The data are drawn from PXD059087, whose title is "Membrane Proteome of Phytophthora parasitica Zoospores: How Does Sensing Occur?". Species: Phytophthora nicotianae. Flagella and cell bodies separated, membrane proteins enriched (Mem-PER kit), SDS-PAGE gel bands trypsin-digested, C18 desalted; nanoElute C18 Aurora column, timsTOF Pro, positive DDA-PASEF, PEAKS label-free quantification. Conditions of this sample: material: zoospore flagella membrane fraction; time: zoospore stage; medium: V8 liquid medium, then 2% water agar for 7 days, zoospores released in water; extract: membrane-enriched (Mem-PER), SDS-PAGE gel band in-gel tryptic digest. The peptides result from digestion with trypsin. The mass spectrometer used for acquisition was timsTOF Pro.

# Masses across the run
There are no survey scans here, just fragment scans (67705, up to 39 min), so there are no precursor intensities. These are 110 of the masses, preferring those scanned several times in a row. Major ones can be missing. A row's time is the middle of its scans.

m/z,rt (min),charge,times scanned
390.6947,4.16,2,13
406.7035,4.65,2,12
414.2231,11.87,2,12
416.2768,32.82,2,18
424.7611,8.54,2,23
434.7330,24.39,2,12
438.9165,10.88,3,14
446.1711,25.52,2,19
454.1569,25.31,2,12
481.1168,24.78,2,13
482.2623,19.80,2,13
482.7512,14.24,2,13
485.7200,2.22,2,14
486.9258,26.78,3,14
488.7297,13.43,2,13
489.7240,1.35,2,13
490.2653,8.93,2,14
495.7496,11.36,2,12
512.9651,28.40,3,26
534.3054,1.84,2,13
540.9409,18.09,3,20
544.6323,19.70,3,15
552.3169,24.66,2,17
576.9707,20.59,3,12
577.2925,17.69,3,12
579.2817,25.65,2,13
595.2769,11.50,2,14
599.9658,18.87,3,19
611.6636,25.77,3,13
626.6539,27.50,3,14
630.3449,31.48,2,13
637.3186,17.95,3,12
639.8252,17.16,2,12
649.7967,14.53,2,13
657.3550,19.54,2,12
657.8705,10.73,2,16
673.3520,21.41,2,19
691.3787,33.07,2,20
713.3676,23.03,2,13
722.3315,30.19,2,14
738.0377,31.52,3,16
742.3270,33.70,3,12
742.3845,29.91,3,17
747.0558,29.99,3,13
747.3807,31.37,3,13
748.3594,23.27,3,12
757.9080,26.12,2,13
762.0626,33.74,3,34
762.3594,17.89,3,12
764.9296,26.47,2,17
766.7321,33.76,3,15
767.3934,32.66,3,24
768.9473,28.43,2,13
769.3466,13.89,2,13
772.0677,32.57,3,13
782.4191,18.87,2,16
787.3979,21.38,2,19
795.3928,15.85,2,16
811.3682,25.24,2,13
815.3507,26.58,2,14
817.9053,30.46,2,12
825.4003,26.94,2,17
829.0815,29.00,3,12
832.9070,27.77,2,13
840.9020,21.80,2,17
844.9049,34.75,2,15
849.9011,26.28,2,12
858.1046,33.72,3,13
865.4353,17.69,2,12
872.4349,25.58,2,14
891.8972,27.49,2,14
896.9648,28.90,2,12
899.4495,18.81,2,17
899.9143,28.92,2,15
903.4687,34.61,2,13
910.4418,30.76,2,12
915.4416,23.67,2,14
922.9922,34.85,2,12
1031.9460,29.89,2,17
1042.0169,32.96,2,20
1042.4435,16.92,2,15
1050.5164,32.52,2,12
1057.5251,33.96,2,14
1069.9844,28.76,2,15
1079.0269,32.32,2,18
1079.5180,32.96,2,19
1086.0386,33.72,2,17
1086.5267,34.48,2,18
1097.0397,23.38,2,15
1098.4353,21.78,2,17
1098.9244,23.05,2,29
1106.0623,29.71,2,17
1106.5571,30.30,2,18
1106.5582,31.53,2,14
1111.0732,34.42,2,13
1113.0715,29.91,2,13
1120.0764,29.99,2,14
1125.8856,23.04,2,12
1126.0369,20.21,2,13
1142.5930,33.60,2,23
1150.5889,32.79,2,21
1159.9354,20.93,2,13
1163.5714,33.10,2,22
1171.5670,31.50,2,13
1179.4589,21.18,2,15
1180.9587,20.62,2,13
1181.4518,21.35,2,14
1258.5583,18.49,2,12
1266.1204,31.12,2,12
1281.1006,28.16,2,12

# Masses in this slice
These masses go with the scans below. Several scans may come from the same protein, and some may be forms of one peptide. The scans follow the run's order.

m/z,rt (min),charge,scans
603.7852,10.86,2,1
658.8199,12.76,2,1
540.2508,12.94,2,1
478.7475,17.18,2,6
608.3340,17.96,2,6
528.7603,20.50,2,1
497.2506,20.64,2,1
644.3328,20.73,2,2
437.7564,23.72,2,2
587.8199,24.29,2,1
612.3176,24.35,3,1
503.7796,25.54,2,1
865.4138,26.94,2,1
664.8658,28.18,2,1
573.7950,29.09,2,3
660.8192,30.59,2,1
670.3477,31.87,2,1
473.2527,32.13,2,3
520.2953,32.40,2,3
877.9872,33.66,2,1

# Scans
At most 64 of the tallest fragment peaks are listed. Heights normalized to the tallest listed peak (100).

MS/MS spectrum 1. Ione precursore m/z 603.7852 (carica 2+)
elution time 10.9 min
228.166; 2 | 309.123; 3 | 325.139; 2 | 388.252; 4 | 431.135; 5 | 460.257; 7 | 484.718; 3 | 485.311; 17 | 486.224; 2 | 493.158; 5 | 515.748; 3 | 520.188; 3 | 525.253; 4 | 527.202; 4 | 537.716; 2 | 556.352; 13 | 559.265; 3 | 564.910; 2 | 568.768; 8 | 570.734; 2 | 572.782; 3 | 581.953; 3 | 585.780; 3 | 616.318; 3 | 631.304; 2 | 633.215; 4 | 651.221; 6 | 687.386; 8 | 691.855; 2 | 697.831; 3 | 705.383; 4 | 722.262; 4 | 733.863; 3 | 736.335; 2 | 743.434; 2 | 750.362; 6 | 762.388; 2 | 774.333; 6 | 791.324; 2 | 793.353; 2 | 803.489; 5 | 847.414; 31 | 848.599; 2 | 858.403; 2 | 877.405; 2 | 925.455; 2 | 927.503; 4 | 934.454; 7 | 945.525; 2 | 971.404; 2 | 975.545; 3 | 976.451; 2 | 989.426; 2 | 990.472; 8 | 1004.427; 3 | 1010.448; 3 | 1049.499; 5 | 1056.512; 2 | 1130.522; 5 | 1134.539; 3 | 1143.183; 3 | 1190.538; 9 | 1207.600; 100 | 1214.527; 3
Match: ASGGSC[Carbamidomethyl]MAPLQK, high
Explained peaks: 388.252 y3+, 485.311 y4+, 556.352 y5+, 687.386 y6+, 847.414 y7+, 934.454 y8+, 520.188 b6+, 651.221 b7+, 722.262 b8+, 515.748 y10-H2O++, 559.265 y11-H2O++, 633.215 b7-H2O+

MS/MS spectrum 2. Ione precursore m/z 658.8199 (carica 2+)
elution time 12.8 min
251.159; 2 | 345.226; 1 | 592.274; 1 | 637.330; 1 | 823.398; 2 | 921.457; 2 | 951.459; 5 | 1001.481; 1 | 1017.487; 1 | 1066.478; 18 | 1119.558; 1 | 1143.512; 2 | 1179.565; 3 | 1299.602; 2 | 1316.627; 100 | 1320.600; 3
Match: HIDQYAEDGLR, high
Explained peaks: 345.226 y3+, 823.398 y7+, 951.459 y8+, 1066.478 y9+, 1179.565 y10+, 1316.627 prec+

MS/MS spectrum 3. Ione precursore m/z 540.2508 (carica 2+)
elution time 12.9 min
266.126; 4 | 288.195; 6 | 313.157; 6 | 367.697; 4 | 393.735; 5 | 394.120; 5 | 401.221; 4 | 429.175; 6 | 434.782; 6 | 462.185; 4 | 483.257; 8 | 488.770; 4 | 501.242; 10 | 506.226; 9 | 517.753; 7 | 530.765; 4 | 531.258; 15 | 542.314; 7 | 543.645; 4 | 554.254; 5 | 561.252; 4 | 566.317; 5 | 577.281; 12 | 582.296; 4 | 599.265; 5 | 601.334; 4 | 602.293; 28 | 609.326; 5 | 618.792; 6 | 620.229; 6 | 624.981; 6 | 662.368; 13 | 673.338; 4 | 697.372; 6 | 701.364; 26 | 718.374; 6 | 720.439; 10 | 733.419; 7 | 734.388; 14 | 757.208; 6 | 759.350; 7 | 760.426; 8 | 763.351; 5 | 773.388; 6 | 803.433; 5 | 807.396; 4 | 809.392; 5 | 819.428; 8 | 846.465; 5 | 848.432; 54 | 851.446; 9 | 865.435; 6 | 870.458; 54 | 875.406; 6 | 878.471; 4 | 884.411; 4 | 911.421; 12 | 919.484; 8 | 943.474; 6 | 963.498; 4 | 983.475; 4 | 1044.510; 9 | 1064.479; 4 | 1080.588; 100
Match: C[Carbamidomethyl]AFVTPDNR, medium
Explained peaks: 501.242 y4+, 602.293 y5+, 701.364 y6+, 848.432 y7+, 561.252 b5-H2O+

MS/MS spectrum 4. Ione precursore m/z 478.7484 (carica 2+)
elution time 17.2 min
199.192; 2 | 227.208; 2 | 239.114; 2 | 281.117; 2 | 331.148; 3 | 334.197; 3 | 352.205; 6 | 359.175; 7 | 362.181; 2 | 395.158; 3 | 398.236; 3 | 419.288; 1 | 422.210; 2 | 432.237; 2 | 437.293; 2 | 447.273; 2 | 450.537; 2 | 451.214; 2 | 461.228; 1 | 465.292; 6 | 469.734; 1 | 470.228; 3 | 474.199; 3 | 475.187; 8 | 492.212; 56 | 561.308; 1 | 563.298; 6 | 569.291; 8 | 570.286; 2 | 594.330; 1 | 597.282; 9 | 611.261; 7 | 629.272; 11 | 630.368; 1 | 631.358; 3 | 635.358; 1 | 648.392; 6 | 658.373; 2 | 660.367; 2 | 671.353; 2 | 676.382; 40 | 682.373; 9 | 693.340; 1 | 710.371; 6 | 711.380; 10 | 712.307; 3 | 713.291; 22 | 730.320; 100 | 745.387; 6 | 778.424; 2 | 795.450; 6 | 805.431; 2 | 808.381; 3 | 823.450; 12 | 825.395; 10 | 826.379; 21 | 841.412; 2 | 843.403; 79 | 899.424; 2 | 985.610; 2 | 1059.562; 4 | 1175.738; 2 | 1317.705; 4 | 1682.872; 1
Match: no confident match

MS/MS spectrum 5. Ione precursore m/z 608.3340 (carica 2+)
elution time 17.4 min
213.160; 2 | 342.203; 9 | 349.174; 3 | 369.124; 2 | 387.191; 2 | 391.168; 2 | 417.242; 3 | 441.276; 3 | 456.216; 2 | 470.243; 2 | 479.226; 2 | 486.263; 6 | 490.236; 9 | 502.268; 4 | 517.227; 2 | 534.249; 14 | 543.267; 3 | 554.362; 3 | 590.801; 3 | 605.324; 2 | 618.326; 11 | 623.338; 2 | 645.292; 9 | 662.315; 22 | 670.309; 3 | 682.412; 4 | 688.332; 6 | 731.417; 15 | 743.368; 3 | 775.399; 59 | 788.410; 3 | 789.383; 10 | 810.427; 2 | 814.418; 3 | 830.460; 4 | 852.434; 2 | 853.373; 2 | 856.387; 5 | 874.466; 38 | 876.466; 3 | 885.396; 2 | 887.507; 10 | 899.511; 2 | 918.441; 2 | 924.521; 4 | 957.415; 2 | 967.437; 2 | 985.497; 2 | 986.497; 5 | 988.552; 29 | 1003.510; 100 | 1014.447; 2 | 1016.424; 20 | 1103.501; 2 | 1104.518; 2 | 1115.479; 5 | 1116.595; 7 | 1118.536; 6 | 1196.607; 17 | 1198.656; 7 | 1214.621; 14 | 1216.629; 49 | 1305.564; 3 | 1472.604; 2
Match: VIEVLQGQSDK, high
Explained peaks: 349.174 y3+, 534.249 y5+, 662.315 y6+, 775.399 y7+, 874.466 y8+, 1003.510 y9+, 1116.595 y10+, 213.160 b2+, 342.203 b3+, 441.276 b4+, 554.362 b5+, 682.412 b6+, 517.227 y5-NH3+, 645.292 y6-NH3+, 985.497 y9-H2O+, 986.497 y9-NH3+

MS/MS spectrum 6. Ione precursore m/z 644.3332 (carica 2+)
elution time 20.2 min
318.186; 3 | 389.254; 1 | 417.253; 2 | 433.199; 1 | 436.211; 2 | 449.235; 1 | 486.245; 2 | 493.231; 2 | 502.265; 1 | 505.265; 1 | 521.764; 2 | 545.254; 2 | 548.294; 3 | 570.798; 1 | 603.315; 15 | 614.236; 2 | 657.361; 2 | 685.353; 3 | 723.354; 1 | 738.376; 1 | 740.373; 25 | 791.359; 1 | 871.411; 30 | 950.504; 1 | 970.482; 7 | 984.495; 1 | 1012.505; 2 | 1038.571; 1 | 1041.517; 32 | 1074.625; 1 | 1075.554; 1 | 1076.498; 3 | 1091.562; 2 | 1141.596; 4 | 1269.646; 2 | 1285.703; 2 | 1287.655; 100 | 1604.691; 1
Match: FVAVMHGLEER, high
Explained peaks: 603.315 y5+, 740.373 y6+, 871.411 y7+, 436.211 y7++, 970.482 y8+, 1041.517 y9+, 570.798 y10++, 318.186 b3+, 417.253 b4+, 548.294 b5+, 685.353 b6+, 984.495 b9+, 723.354 y6-NH3+, 389.254 a4+, 657.361 a6+, 1287.655 prec+

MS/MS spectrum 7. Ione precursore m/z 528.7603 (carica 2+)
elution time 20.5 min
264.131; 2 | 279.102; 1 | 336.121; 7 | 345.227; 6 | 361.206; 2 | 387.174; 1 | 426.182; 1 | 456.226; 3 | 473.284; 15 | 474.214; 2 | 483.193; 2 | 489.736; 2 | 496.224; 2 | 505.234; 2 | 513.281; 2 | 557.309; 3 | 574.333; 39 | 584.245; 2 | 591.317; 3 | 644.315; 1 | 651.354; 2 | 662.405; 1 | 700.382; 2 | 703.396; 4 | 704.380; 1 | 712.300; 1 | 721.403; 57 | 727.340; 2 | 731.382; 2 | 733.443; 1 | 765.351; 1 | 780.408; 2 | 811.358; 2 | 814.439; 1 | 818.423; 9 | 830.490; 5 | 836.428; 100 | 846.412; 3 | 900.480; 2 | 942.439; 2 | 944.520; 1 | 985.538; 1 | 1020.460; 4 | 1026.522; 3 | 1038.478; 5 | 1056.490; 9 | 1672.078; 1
Match: GYDFTQVAR, high
Explained peaks: 345.227 y3+, 473.284 y4+, 574.333 y5+, 721.403 y6+, 361.206 y6++, 836.428 y7+, 336.121 b3+, 483.193 b4+, 584.245 b5+, 712.300 b6+, 811.358 b7+, 557.309 y5-NH3+, 703.396 y6-H2O+, 704.380 y6-NH3+, 818.423 y7-H2O+

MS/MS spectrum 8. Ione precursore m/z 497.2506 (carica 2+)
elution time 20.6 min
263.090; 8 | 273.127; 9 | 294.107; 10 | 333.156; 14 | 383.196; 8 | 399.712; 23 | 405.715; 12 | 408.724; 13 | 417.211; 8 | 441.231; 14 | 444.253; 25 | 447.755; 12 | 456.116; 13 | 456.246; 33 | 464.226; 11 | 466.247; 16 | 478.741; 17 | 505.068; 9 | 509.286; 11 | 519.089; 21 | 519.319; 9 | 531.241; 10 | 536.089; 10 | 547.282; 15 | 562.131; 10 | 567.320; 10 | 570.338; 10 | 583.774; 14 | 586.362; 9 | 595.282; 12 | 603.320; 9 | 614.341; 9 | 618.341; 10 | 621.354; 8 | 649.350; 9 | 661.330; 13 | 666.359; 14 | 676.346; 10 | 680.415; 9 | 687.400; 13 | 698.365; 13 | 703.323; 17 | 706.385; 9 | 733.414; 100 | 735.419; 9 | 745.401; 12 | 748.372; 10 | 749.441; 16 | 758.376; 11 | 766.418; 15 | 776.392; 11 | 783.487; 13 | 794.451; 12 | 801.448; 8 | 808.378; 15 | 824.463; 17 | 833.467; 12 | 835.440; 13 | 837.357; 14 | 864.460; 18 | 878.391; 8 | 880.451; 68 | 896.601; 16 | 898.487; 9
Match: no confident match

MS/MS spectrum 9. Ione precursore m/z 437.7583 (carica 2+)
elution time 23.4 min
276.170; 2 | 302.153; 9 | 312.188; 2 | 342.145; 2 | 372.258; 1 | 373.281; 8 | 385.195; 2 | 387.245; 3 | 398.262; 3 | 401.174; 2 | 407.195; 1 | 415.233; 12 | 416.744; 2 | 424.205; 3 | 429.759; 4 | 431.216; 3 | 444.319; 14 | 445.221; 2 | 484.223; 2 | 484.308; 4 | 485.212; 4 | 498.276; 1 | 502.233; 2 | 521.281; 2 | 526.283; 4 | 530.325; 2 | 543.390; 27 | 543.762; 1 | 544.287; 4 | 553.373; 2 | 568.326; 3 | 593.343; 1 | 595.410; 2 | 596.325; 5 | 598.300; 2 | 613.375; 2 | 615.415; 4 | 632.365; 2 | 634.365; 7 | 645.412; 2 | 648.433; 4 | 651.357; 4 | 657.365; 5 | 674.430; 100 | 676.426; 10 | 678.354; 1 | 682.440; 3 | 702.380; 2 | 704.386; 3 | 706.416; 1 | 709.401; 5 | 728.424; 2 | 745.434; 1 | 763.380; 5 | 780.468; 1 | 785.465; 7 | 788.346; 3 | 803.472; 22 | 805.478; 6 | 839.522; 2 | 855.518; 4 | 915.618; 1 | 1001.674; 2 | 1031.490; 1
Match: AEMVALIK, high
Explained peaks: 373.281 y3+, 444.319 y4+, 543.390 y5+, 674.430 y6+, 803.472 y7+, 502.233 b5+, 785.465 y7-H2O+, 484.223 b5-H2O+, 302.153 int MVA

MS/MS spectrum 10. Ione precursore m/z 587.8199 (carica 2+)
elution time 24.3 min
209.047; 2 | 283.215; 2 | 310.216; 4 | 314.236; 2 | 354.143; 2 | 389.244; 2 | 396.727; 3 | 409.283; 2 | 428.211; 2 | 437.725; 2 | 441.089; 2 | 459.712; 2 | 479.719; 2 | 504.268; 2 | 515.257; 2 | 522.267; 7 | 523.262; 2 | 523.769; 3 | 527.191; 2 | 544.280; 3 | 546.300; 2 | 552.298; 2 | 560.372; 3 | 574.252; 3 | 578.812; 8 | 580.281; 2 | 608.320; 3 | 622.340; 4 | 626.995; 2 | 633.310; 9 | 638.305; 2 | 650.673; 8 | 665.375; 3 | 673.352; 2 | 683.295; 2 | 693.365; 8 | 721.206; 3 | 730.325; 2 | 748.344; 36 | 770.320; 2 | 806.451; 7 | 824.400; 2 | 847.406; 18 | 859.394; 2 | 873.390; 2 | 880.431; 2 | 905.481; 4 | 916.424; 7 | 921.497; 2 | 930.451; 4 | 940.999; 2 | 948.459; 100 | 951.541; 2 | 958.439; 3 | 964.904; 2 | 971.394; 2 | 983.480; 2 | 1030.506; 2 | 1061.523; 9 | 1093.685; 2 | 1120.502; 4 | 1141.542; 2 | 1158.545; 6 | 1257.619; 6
Match: LLTVDEDLEK, high
Explained peaks: 389.244 y3+, 504.268 y4+, 633.310 y5+, 748.344 y6+, 847.406 y7+, 948.459 y8+, 1061.523 y9+, 730.325 y6-H2O+, 930.451 y8-H2O+, 522.267 y9-H2O++, 310.216 b3-H2O+, 409.283 b4-H2O+, 578.812 prec-H2O++

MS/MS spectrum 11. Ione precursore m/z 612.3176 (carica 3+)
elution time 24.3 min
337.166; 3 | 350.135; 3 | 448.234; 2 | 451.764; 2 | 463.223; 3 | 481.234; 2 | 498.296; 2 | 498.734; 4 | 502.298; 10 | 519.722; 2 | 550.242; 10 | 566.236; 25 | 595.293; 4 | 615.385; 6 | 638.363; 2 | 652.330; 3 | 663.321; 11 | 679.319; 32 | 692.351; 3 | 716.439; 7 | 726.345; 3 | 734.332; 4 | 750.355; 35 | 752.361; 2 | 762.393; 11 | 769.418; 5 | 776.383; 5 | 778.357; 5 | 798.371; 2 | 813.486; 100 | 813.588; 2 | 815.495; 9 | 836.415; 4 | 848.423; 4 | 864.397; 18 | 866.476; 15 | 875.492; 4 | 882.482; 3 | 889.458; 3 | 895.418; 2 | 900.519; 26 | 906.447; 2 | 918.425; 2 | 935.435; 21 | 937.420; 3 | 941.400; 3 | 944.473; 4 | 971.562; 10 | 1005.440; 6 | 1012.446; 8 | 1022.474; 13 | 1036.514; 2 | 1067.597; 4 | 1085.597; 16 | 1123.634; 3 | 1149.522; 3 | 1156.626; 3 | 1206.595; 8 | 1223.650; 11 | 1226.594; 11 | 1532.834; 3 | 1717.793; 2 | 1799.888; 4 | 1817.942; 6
Match: HQADNIANASPTLVLDR, high
Explained peaks: 502.298 y4+, 615.385 y5+, 716.439 y6+, 813.486 y7+, 900.519 y8+, 971.562 y9+, 1085.597 y10+, 1156.626 y11+, 337.166 b3+, 566.236 b5+, 679.319 b6+, 750.355 b7+, 864.397 b8+, 935.435 b9+, 1022.474 b10+, 1067.597 y10-H2O+, 1005.440 b10-NH3+

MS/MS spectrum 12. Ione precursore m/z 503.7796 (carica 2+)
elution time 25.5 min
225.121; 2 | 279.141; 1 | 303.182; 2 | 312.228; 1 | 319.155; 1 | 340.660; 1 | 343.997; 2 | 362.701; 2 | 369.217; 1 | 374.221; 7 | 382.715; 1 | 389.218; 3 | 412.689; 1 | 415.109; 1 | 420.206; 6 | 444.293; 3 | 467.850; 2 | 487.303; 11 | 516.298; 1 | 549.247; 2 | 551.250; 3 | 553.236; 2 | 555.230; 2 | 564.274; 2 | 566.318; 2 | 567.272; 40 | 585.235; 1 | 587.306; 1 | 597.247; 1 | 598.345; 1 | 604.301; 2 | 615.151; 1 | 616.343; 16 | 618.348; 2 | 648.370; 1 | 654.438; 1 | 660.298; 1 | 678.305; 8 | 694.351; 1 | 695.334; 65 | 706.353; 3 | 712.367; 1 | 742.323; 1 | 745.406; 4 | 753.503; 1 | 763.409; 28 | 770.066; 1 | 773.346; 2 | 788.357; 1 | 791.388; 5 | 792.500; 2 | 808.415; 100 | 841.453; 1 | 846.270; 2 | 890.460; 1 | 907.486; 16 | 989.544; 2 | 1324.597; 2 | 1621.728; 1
Match: VVIQFMNR, high
Explained peaks: 420.206 y3+, 567.272 y4+, 695.334 y5+, 808.415 y6+, 907.486 y7+, 312.228 b3+, 678.305 y5-NH3+, 791.388 y6-NH3+, 890.460 y7-NH3+, 389.218 int IQF

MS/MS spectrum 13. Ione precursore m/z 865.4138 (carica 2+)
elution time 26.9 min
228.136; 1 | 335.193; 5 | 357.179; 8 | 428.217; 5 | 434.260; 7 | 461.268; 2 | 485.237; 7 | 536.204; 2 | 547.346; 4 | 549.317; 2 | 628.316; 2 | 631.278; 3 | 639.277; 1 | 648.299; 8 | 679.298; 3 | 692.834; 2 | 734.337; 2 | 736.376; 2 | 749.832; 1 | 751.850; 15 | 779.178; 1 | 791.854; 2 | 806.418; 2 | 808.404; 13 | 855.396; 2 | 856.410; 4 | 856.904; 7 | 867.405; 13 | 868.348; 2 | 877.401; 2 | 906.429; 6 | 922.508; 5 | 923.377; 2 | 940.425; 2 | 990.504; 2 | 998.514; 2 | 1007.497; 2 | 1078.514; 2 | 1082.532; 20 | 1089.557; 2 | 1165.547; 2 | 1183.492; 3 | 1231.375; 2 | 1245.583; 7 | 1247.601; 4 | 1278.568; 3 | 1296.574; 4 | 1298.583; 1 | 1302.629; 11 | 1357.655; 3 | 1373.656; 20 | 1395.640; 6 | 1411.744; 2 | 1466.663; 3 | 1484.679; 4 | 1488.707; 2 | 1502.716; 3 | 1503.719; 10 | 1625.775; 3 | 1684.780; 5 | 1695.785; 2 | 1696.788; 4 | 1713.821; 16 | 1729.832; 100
Match: NIEAGYC[Carbamidomethyl]NNFIVTSK, high
Explained peaks: 335.193 y3+, 434.260 y4+, 547.346 y5+, 922.508 y8+, 1082.532 y9+, 1245.583 y10+, 1302.629 y11+, 1373.656 y12+, 1502.716 y13+, 751.850 y13++, 808.404 y14++, 228.136 b2+, 357.179 b3+, 428.217 b4+, 485.237 b5+, 648.299 b6+, 1183.492 b10+, 1296.574 b11+, 1395.640 b12+, 1484.679 y13-H2O+, 631.278 b6-NH3+, 1278.568 b11-H2O+, 856.410 prec-H2O++, 856.904 prec-NH3++, 1729.832 prec+

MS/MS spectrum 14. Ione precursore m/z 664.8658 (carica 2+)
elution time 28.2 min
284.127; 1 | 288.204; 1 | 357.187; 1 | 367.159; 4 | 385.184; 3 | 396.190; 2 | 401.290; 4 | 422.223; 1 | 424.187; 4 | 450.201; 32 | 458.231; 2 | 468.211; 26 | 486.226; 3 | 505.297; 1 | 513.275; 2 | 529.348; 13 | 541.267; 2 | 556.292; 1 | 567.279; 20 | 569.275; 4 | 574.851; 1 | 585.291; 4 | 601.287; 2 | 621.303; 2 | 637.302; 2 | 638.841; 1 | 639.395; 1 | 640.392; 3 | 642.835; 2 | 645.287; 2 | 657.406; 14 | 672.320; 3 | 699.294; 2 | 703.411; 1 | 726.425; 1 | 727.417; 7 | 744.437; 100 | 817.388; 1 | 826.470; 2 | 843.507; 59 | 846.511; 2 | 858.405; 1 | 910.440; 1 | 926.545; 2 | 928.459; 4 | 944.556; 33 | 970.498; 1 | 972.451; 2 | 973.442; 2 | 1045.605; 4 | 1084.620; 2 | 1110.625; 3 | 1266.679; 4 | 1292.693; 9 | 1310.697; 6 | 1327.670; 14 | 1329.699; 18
Match: [Gln->pyro-Glu]-QATTTVSQQILR, high
Explained peaks: 288.204 y2+, 401.290 y3+, 529.348 y4+, 657.406 y5+, 744.437 y6+, 843.507 y7+, 944.556 y8+, 1045.605 y9+, 284.127 b3+, 486.226 b5+, 585.291 b6+, 672.320 b7+, 726.425 y6-H2O+, 727.417 y6-NH3+, 926.545 y8-H2O+, 367.159 b4-H2O+, 468.211 b5-H2O+, 567.279 b6-H2O+

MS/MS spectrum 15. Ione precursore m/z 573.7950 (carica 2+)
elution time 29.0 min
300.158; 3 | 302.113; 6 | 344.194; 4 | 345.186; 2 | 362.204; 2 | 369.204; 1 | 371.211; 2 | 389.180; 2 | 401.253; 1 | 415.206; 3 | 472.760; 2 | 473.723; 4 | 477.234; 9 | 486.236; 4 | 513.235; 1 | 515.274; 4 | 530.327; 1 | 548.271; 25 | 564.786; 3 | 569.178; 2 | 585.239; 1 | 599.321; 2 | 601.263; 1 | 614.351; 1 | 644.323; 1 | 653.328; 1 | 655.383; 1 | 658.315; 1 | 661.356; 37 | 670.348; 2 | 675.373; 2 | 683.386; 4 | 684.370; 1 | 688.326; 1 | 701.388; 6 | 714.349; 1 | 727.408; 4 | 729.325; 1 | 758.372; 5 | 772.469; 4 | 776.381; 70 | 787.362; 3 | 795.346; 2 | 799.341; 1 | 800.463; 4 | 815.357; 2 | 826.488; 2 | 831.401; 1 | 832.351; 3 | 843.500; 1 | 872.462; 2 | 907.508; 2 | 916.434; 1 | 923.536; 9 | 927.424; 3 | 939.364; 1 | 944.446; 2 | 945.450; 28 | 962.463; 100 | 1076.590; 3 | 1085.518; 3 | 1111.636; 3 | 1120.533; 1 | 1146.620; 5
Match: AIWDLADQSK, high
Explained peaks: 362.204 y3+, 477.234 y4+, 548.271 y5+, 661.356 y6+, 776.381 y7+, 962.463 y8+, 371.211 b3+, 486.236 b4+, 599.321 b5+, 344.194 y3-H2O+, 644.323 y6-NH3+, 758.372 y7-H2O+, 944.446 y8-H2O+, 564.786 prec-H2O++, 300.158 int DLA, 302.113 int WD

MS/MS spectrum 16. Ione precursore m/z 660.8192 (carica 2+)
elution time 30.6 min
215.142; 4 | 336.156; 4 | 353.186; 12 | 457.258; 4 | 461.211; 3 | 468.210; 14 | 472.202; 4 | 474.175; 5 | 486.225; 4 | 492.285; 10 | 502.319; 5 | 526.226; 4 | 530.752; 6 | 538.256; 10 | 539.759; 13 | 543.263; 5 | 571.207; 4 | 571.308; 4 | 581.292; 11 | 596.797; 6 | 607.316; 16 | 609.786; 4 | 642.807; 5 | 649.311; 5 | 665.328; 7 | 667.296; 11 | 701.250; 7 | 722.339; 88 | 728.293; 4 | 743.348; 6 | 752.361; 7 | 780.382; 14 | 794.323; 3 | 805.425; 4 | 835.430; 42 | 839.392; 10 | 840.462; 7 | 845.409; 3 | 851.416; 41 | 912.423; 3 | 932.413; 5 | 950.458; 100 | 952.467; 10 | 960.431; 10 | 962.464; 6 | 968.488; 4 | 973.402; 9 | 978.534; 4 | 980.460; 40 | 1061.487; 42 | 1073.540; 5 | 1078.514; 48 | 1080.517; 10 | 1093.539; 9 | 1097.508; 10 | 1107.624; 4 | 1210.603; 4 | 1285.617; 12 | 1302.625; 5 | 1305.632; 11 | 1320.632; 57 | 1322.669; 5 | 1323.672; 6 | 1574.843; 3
Match: ELQDIDDMLTK, high
Explained peaks: 492.285 y4+, 607.316 y5+, 722.339 y6+, 835.430 y7+, 950.458 y8+, 1078.514 y9+, 539.759 y9++, 486.225 b4+, 1061.487 y9-NH3+, 530.752 y9-H2O++, 353.186 b3-H2O+, 468.210 b4-H2O+, 581.292 b5-H2O+, 215.142 a2+, 461.211 int DMLT

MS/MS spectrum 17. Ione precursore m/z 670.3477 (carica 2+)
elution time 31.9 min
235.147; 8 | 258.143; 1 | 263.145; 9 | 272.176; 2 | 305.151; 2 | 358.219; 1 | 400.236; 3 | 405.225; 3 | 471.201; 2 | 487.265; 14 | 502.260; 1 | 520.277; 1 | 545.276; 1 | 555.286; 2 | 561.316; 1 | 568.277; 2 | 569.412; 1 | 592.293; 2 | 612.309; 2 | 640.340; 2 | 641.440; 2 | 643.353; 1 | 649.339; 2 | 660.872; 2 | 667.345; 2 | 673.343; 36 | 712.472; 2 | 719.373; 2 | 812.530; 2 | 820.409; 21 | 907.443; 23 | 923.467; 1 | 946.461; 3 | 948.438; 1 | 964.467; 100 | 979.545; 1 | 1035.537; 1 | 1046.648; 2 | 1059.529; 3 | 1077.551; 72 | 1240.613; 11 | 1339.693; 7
Match: VYLGSFWSQPR, high
Explained peaks: 272.176 y2+, 400.236 y3+, 487.265 y4+, 673.343 y5+, 820.409 y6+, 907.443 y7+, 964.467 y8+, 1077.551 y9+, 1240.613 y10+, 520.277 b5+, 667.345 b6+, 946.461 y8-H2O+, 1059.529 y9-H2O+, 649.339 b6-H2O+, 235.147 a2+, 258.143 int LGS

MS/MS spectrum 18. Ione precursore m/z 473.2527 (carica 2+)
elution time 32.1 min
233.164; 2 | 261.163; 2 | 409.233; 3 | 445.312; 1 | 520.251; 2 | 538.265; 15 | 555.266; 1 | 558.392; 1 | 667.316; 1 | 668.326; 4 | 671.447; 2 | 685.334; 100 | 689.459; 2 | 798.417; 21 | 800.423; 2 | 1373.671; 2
Match: FLFESFR, fairly high
Explained peaks: 538.265 y4+, 685.334 y5+, 798.417 y6+, 261.163 b2+, 520.251 y4-H2O+, 667.316 y5-H2O+, 233.164 a2+

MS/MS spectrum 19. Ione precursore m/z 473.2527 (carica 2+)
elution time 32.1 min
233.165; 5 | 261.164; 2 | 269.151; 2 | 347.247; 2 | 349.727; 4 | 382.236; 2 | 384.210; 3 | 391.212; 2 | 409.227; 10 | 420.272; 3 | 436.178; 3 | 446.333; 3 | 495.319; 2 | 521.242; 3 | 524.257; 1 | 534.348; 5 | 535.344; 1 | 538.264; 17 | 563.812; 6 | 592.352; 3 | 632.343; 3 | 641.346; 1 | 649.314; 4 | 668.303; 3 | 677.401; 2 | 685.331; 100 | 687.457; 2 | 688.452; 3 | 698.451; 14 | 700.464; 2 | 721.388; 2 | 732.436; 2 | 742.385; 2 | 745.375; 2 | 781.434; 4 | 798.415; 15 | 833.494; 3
Same precursor as scan 18 and at about the same time. The peaks in common include that scan's b2+, y4+, y5+ and y6+.
Match: FLFESFR, fairly high
Explained peaks: 409.227 y3+, 538.264 y4+, 685.331 y5+, 798.415 y6+, 261.164 b2+, 391.212 y3-H2O+, 521.242 y4-NH3+, 668.303 y5-NH3+, 233.165 a2+

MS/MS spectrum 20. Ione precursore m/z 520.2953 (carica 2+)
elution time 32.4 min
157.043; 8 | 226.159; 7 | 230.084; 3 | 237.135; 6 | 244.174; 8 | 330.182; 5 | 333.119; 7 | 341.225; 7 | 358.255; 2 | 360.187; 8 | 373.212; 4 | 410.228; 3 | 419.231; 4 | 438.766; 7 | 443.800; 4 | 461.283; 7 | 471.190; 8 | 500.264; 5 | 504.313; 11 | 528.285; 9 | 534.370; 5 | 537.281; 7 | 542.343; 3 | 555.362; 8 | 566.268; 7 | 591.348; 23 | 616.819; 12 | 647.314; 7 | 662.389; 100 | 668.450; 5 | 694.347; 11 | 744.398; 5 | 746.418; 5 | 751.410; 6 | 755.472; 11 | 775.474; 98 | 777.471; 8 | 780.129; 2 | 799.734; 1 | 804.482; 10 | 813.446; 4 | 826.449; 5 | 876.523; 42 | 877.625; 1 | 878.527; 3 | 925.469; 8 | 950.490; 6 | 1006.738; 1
Match: YTIASFLPK, high
Explained peaks: 504.313 y4+, 591.348 y5+, 662.389 y6+, 775.474 y7+, 876.523 y8+, 438.766 y8++, 360.187 b3-H2O+, 373.212 int TIAS, 419.231 int IASF

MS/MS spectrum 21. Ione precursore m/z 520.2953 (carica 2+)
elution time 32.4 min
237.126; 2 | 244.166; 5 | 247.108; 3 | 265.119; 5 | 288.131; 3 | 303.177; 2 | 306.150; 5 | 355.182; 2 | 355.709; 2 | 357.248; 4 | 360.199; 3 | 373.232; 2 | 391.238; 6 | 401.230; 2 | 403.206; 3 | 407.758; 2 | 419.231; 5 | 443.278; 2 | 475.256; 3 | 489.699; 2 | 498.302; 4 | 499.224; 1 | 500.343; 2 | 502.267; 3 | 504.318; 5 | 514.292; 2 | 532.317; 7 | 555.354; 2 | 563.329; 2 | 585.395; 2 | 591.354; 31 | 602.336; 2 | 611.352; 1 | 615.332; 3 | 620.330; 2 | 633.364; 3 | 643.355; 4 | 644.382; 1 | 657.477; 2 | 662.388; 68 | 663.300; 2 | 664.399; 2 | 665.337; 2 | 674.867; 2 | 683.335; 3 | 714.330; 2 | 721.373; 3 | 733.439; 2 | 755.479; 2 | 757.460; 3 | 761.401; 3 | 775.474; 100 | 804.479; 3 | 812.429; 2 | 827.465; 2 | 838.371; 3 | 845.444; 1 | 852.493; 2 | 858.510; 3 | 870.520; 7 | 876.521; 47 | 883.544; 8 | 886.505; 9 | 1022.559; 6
Same precursor as scan 20 and at about the same time. Recurring here: that scan's y4+, y5+, y6+, y7+ and y8+.
Match: YTIASFLPK, high
Explained peaks: 244.166 y2+, 357.248 y3+, 504.318 y4+, 591.354 y5+, 662.388 y6+, 775.474 y7+, 876.521 y8+, 265.119 b2+, 683.335 b6+, 644.382 y6-H2O+, 757.460 y7-H2O+, 858.510 y8-H2O+, 247.108 b2-H2O+, 665.337 b6-H2O+, 237.126 a2+, 419.231 int IASF

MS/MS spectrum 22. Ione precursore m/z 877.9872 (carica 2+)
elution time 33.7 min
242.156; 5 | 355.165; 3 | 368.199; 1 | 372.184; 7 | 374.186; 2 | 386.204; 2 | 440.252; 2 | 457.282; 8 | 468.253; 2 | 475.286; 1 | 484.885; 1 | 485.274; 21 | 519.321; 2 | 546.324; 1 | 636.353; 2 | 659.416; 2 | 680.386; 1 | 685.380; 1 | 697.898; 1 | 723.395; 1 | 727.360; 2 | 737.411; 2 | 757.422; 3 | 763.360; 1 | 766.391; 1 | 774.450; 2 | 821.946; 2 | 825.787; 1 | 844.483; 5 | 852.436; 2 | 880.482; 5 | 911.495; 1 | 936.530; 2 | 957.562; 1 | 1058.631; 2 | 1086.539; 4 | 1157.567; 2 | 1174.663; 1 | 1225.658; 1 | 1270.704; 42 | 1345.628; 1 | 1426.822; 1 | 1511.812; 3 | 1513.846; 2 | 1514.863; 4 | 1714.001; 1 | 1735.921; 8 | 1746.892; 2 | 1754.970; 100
Match: LQSGVPDTIANLASAGIK, high
Explained peaks: 475.286 y5+, 546.324 y6+, 659.416 y7+, 844.483 y9+, 957.562 y10+, 1058.631 y11+, 1270.704 y13+, 685.380 y14++, 1513.846 y16+, 757.422 y16++, 386.204 b4+, 485.274 b5+, 911.495 b9+, 457.282 y5-H2O+, 368.199 b4-H2O+, 468.253 b5-NH3+, 1754.970 prec+

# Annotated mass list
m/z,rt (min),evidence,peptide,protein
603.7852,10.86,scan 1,ASGGSC[Carbamidomethyl]MAPLQK,Calmodulin (W2LSG5)
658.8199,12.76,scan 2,HIDQYAEDGLR,Phospholipid-transporting ATPase (W2MMT2)
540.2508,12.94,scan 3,C[Carbamidomethyl]AFVTPDNR (uncertain),"Glycosyl hydrolase family 30 TIM-barrel domain-containing protein (W2JGV9), if the peptide is right"
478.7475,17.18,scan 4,unknown,-
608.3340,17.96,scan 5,VIEVLQGQSDK,Calmodulin (W2LSG5)
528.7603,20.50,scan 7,GYDFTQVAR,Calmodulin (W2LSG5)
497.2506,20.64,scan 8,unknown,-
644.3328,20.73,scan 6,FVAVMHGLEER,Calmodulin (W2LSG5)
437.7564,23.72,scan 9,AEMVALIK,Phospholipid-transporting ATPase (W2MMT2)
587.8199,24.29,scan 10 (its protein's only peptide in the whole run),LLTVDEDLEK,USP domain-containing protein (W2L2F2) (rests on one peptide)
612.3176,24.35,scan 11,HQADNIANASPTLVLDR,Phospholipid-transporting ATPase (W2MMT2)
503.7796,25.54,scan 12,VVIQFMNR,Glycosyl hydrolase family 30 TIM-barrel domain-containing protein (W2JGV9)
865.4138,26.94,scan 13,NIEAGYC[Carbamidomethyl]NNFIVTSK,Phospholipid-transporting ATPase (W2MMT2)
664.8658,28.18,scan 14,[Gln->pyro-Glu]-QATTTVSQQILR,Calmodulin (W2LSG5)
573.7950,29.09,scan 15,AIWDLADQSK,Calmodulin (W2LSG5)
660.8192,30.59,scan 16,ELQDIDDMLTK,Calmodulin (W2LSG5)
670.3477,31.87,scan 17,VYLGSFWSQPR,Calmodulin (W2LSG5)
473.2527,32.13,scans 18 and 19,FLFESFR,Phospholipid-transporting ATPase (W2MMT2)
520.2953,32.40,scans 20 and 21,YTIASFLPK,Phospholipid-transporting ATPase (W2MMT2)
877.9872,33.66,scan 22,LQSGVPDTIANLASAGIK,Phospholipid-transporting ATPase (W2MMT2)

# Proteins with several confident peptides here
- Scans 1, 5, 6, 7, 14, 15, 16 and 17: 8 peptides of Calmodulin (L917_02847, W2LSG5). These scans cover residues 113-123, 184-192, 219-229, 268-278, 401-411 and 482-515 of its 575 residues.
- Scans 2, 9, 11, 13, 18, 19, 20, 21 and 22: 7 peptides of Phospholipid-transporting ATPase (L914_15823, W2MMT2). These scans cover residues 23-53, 104-120, 605-615, 680-697 and 813-820 of its 1201 residues.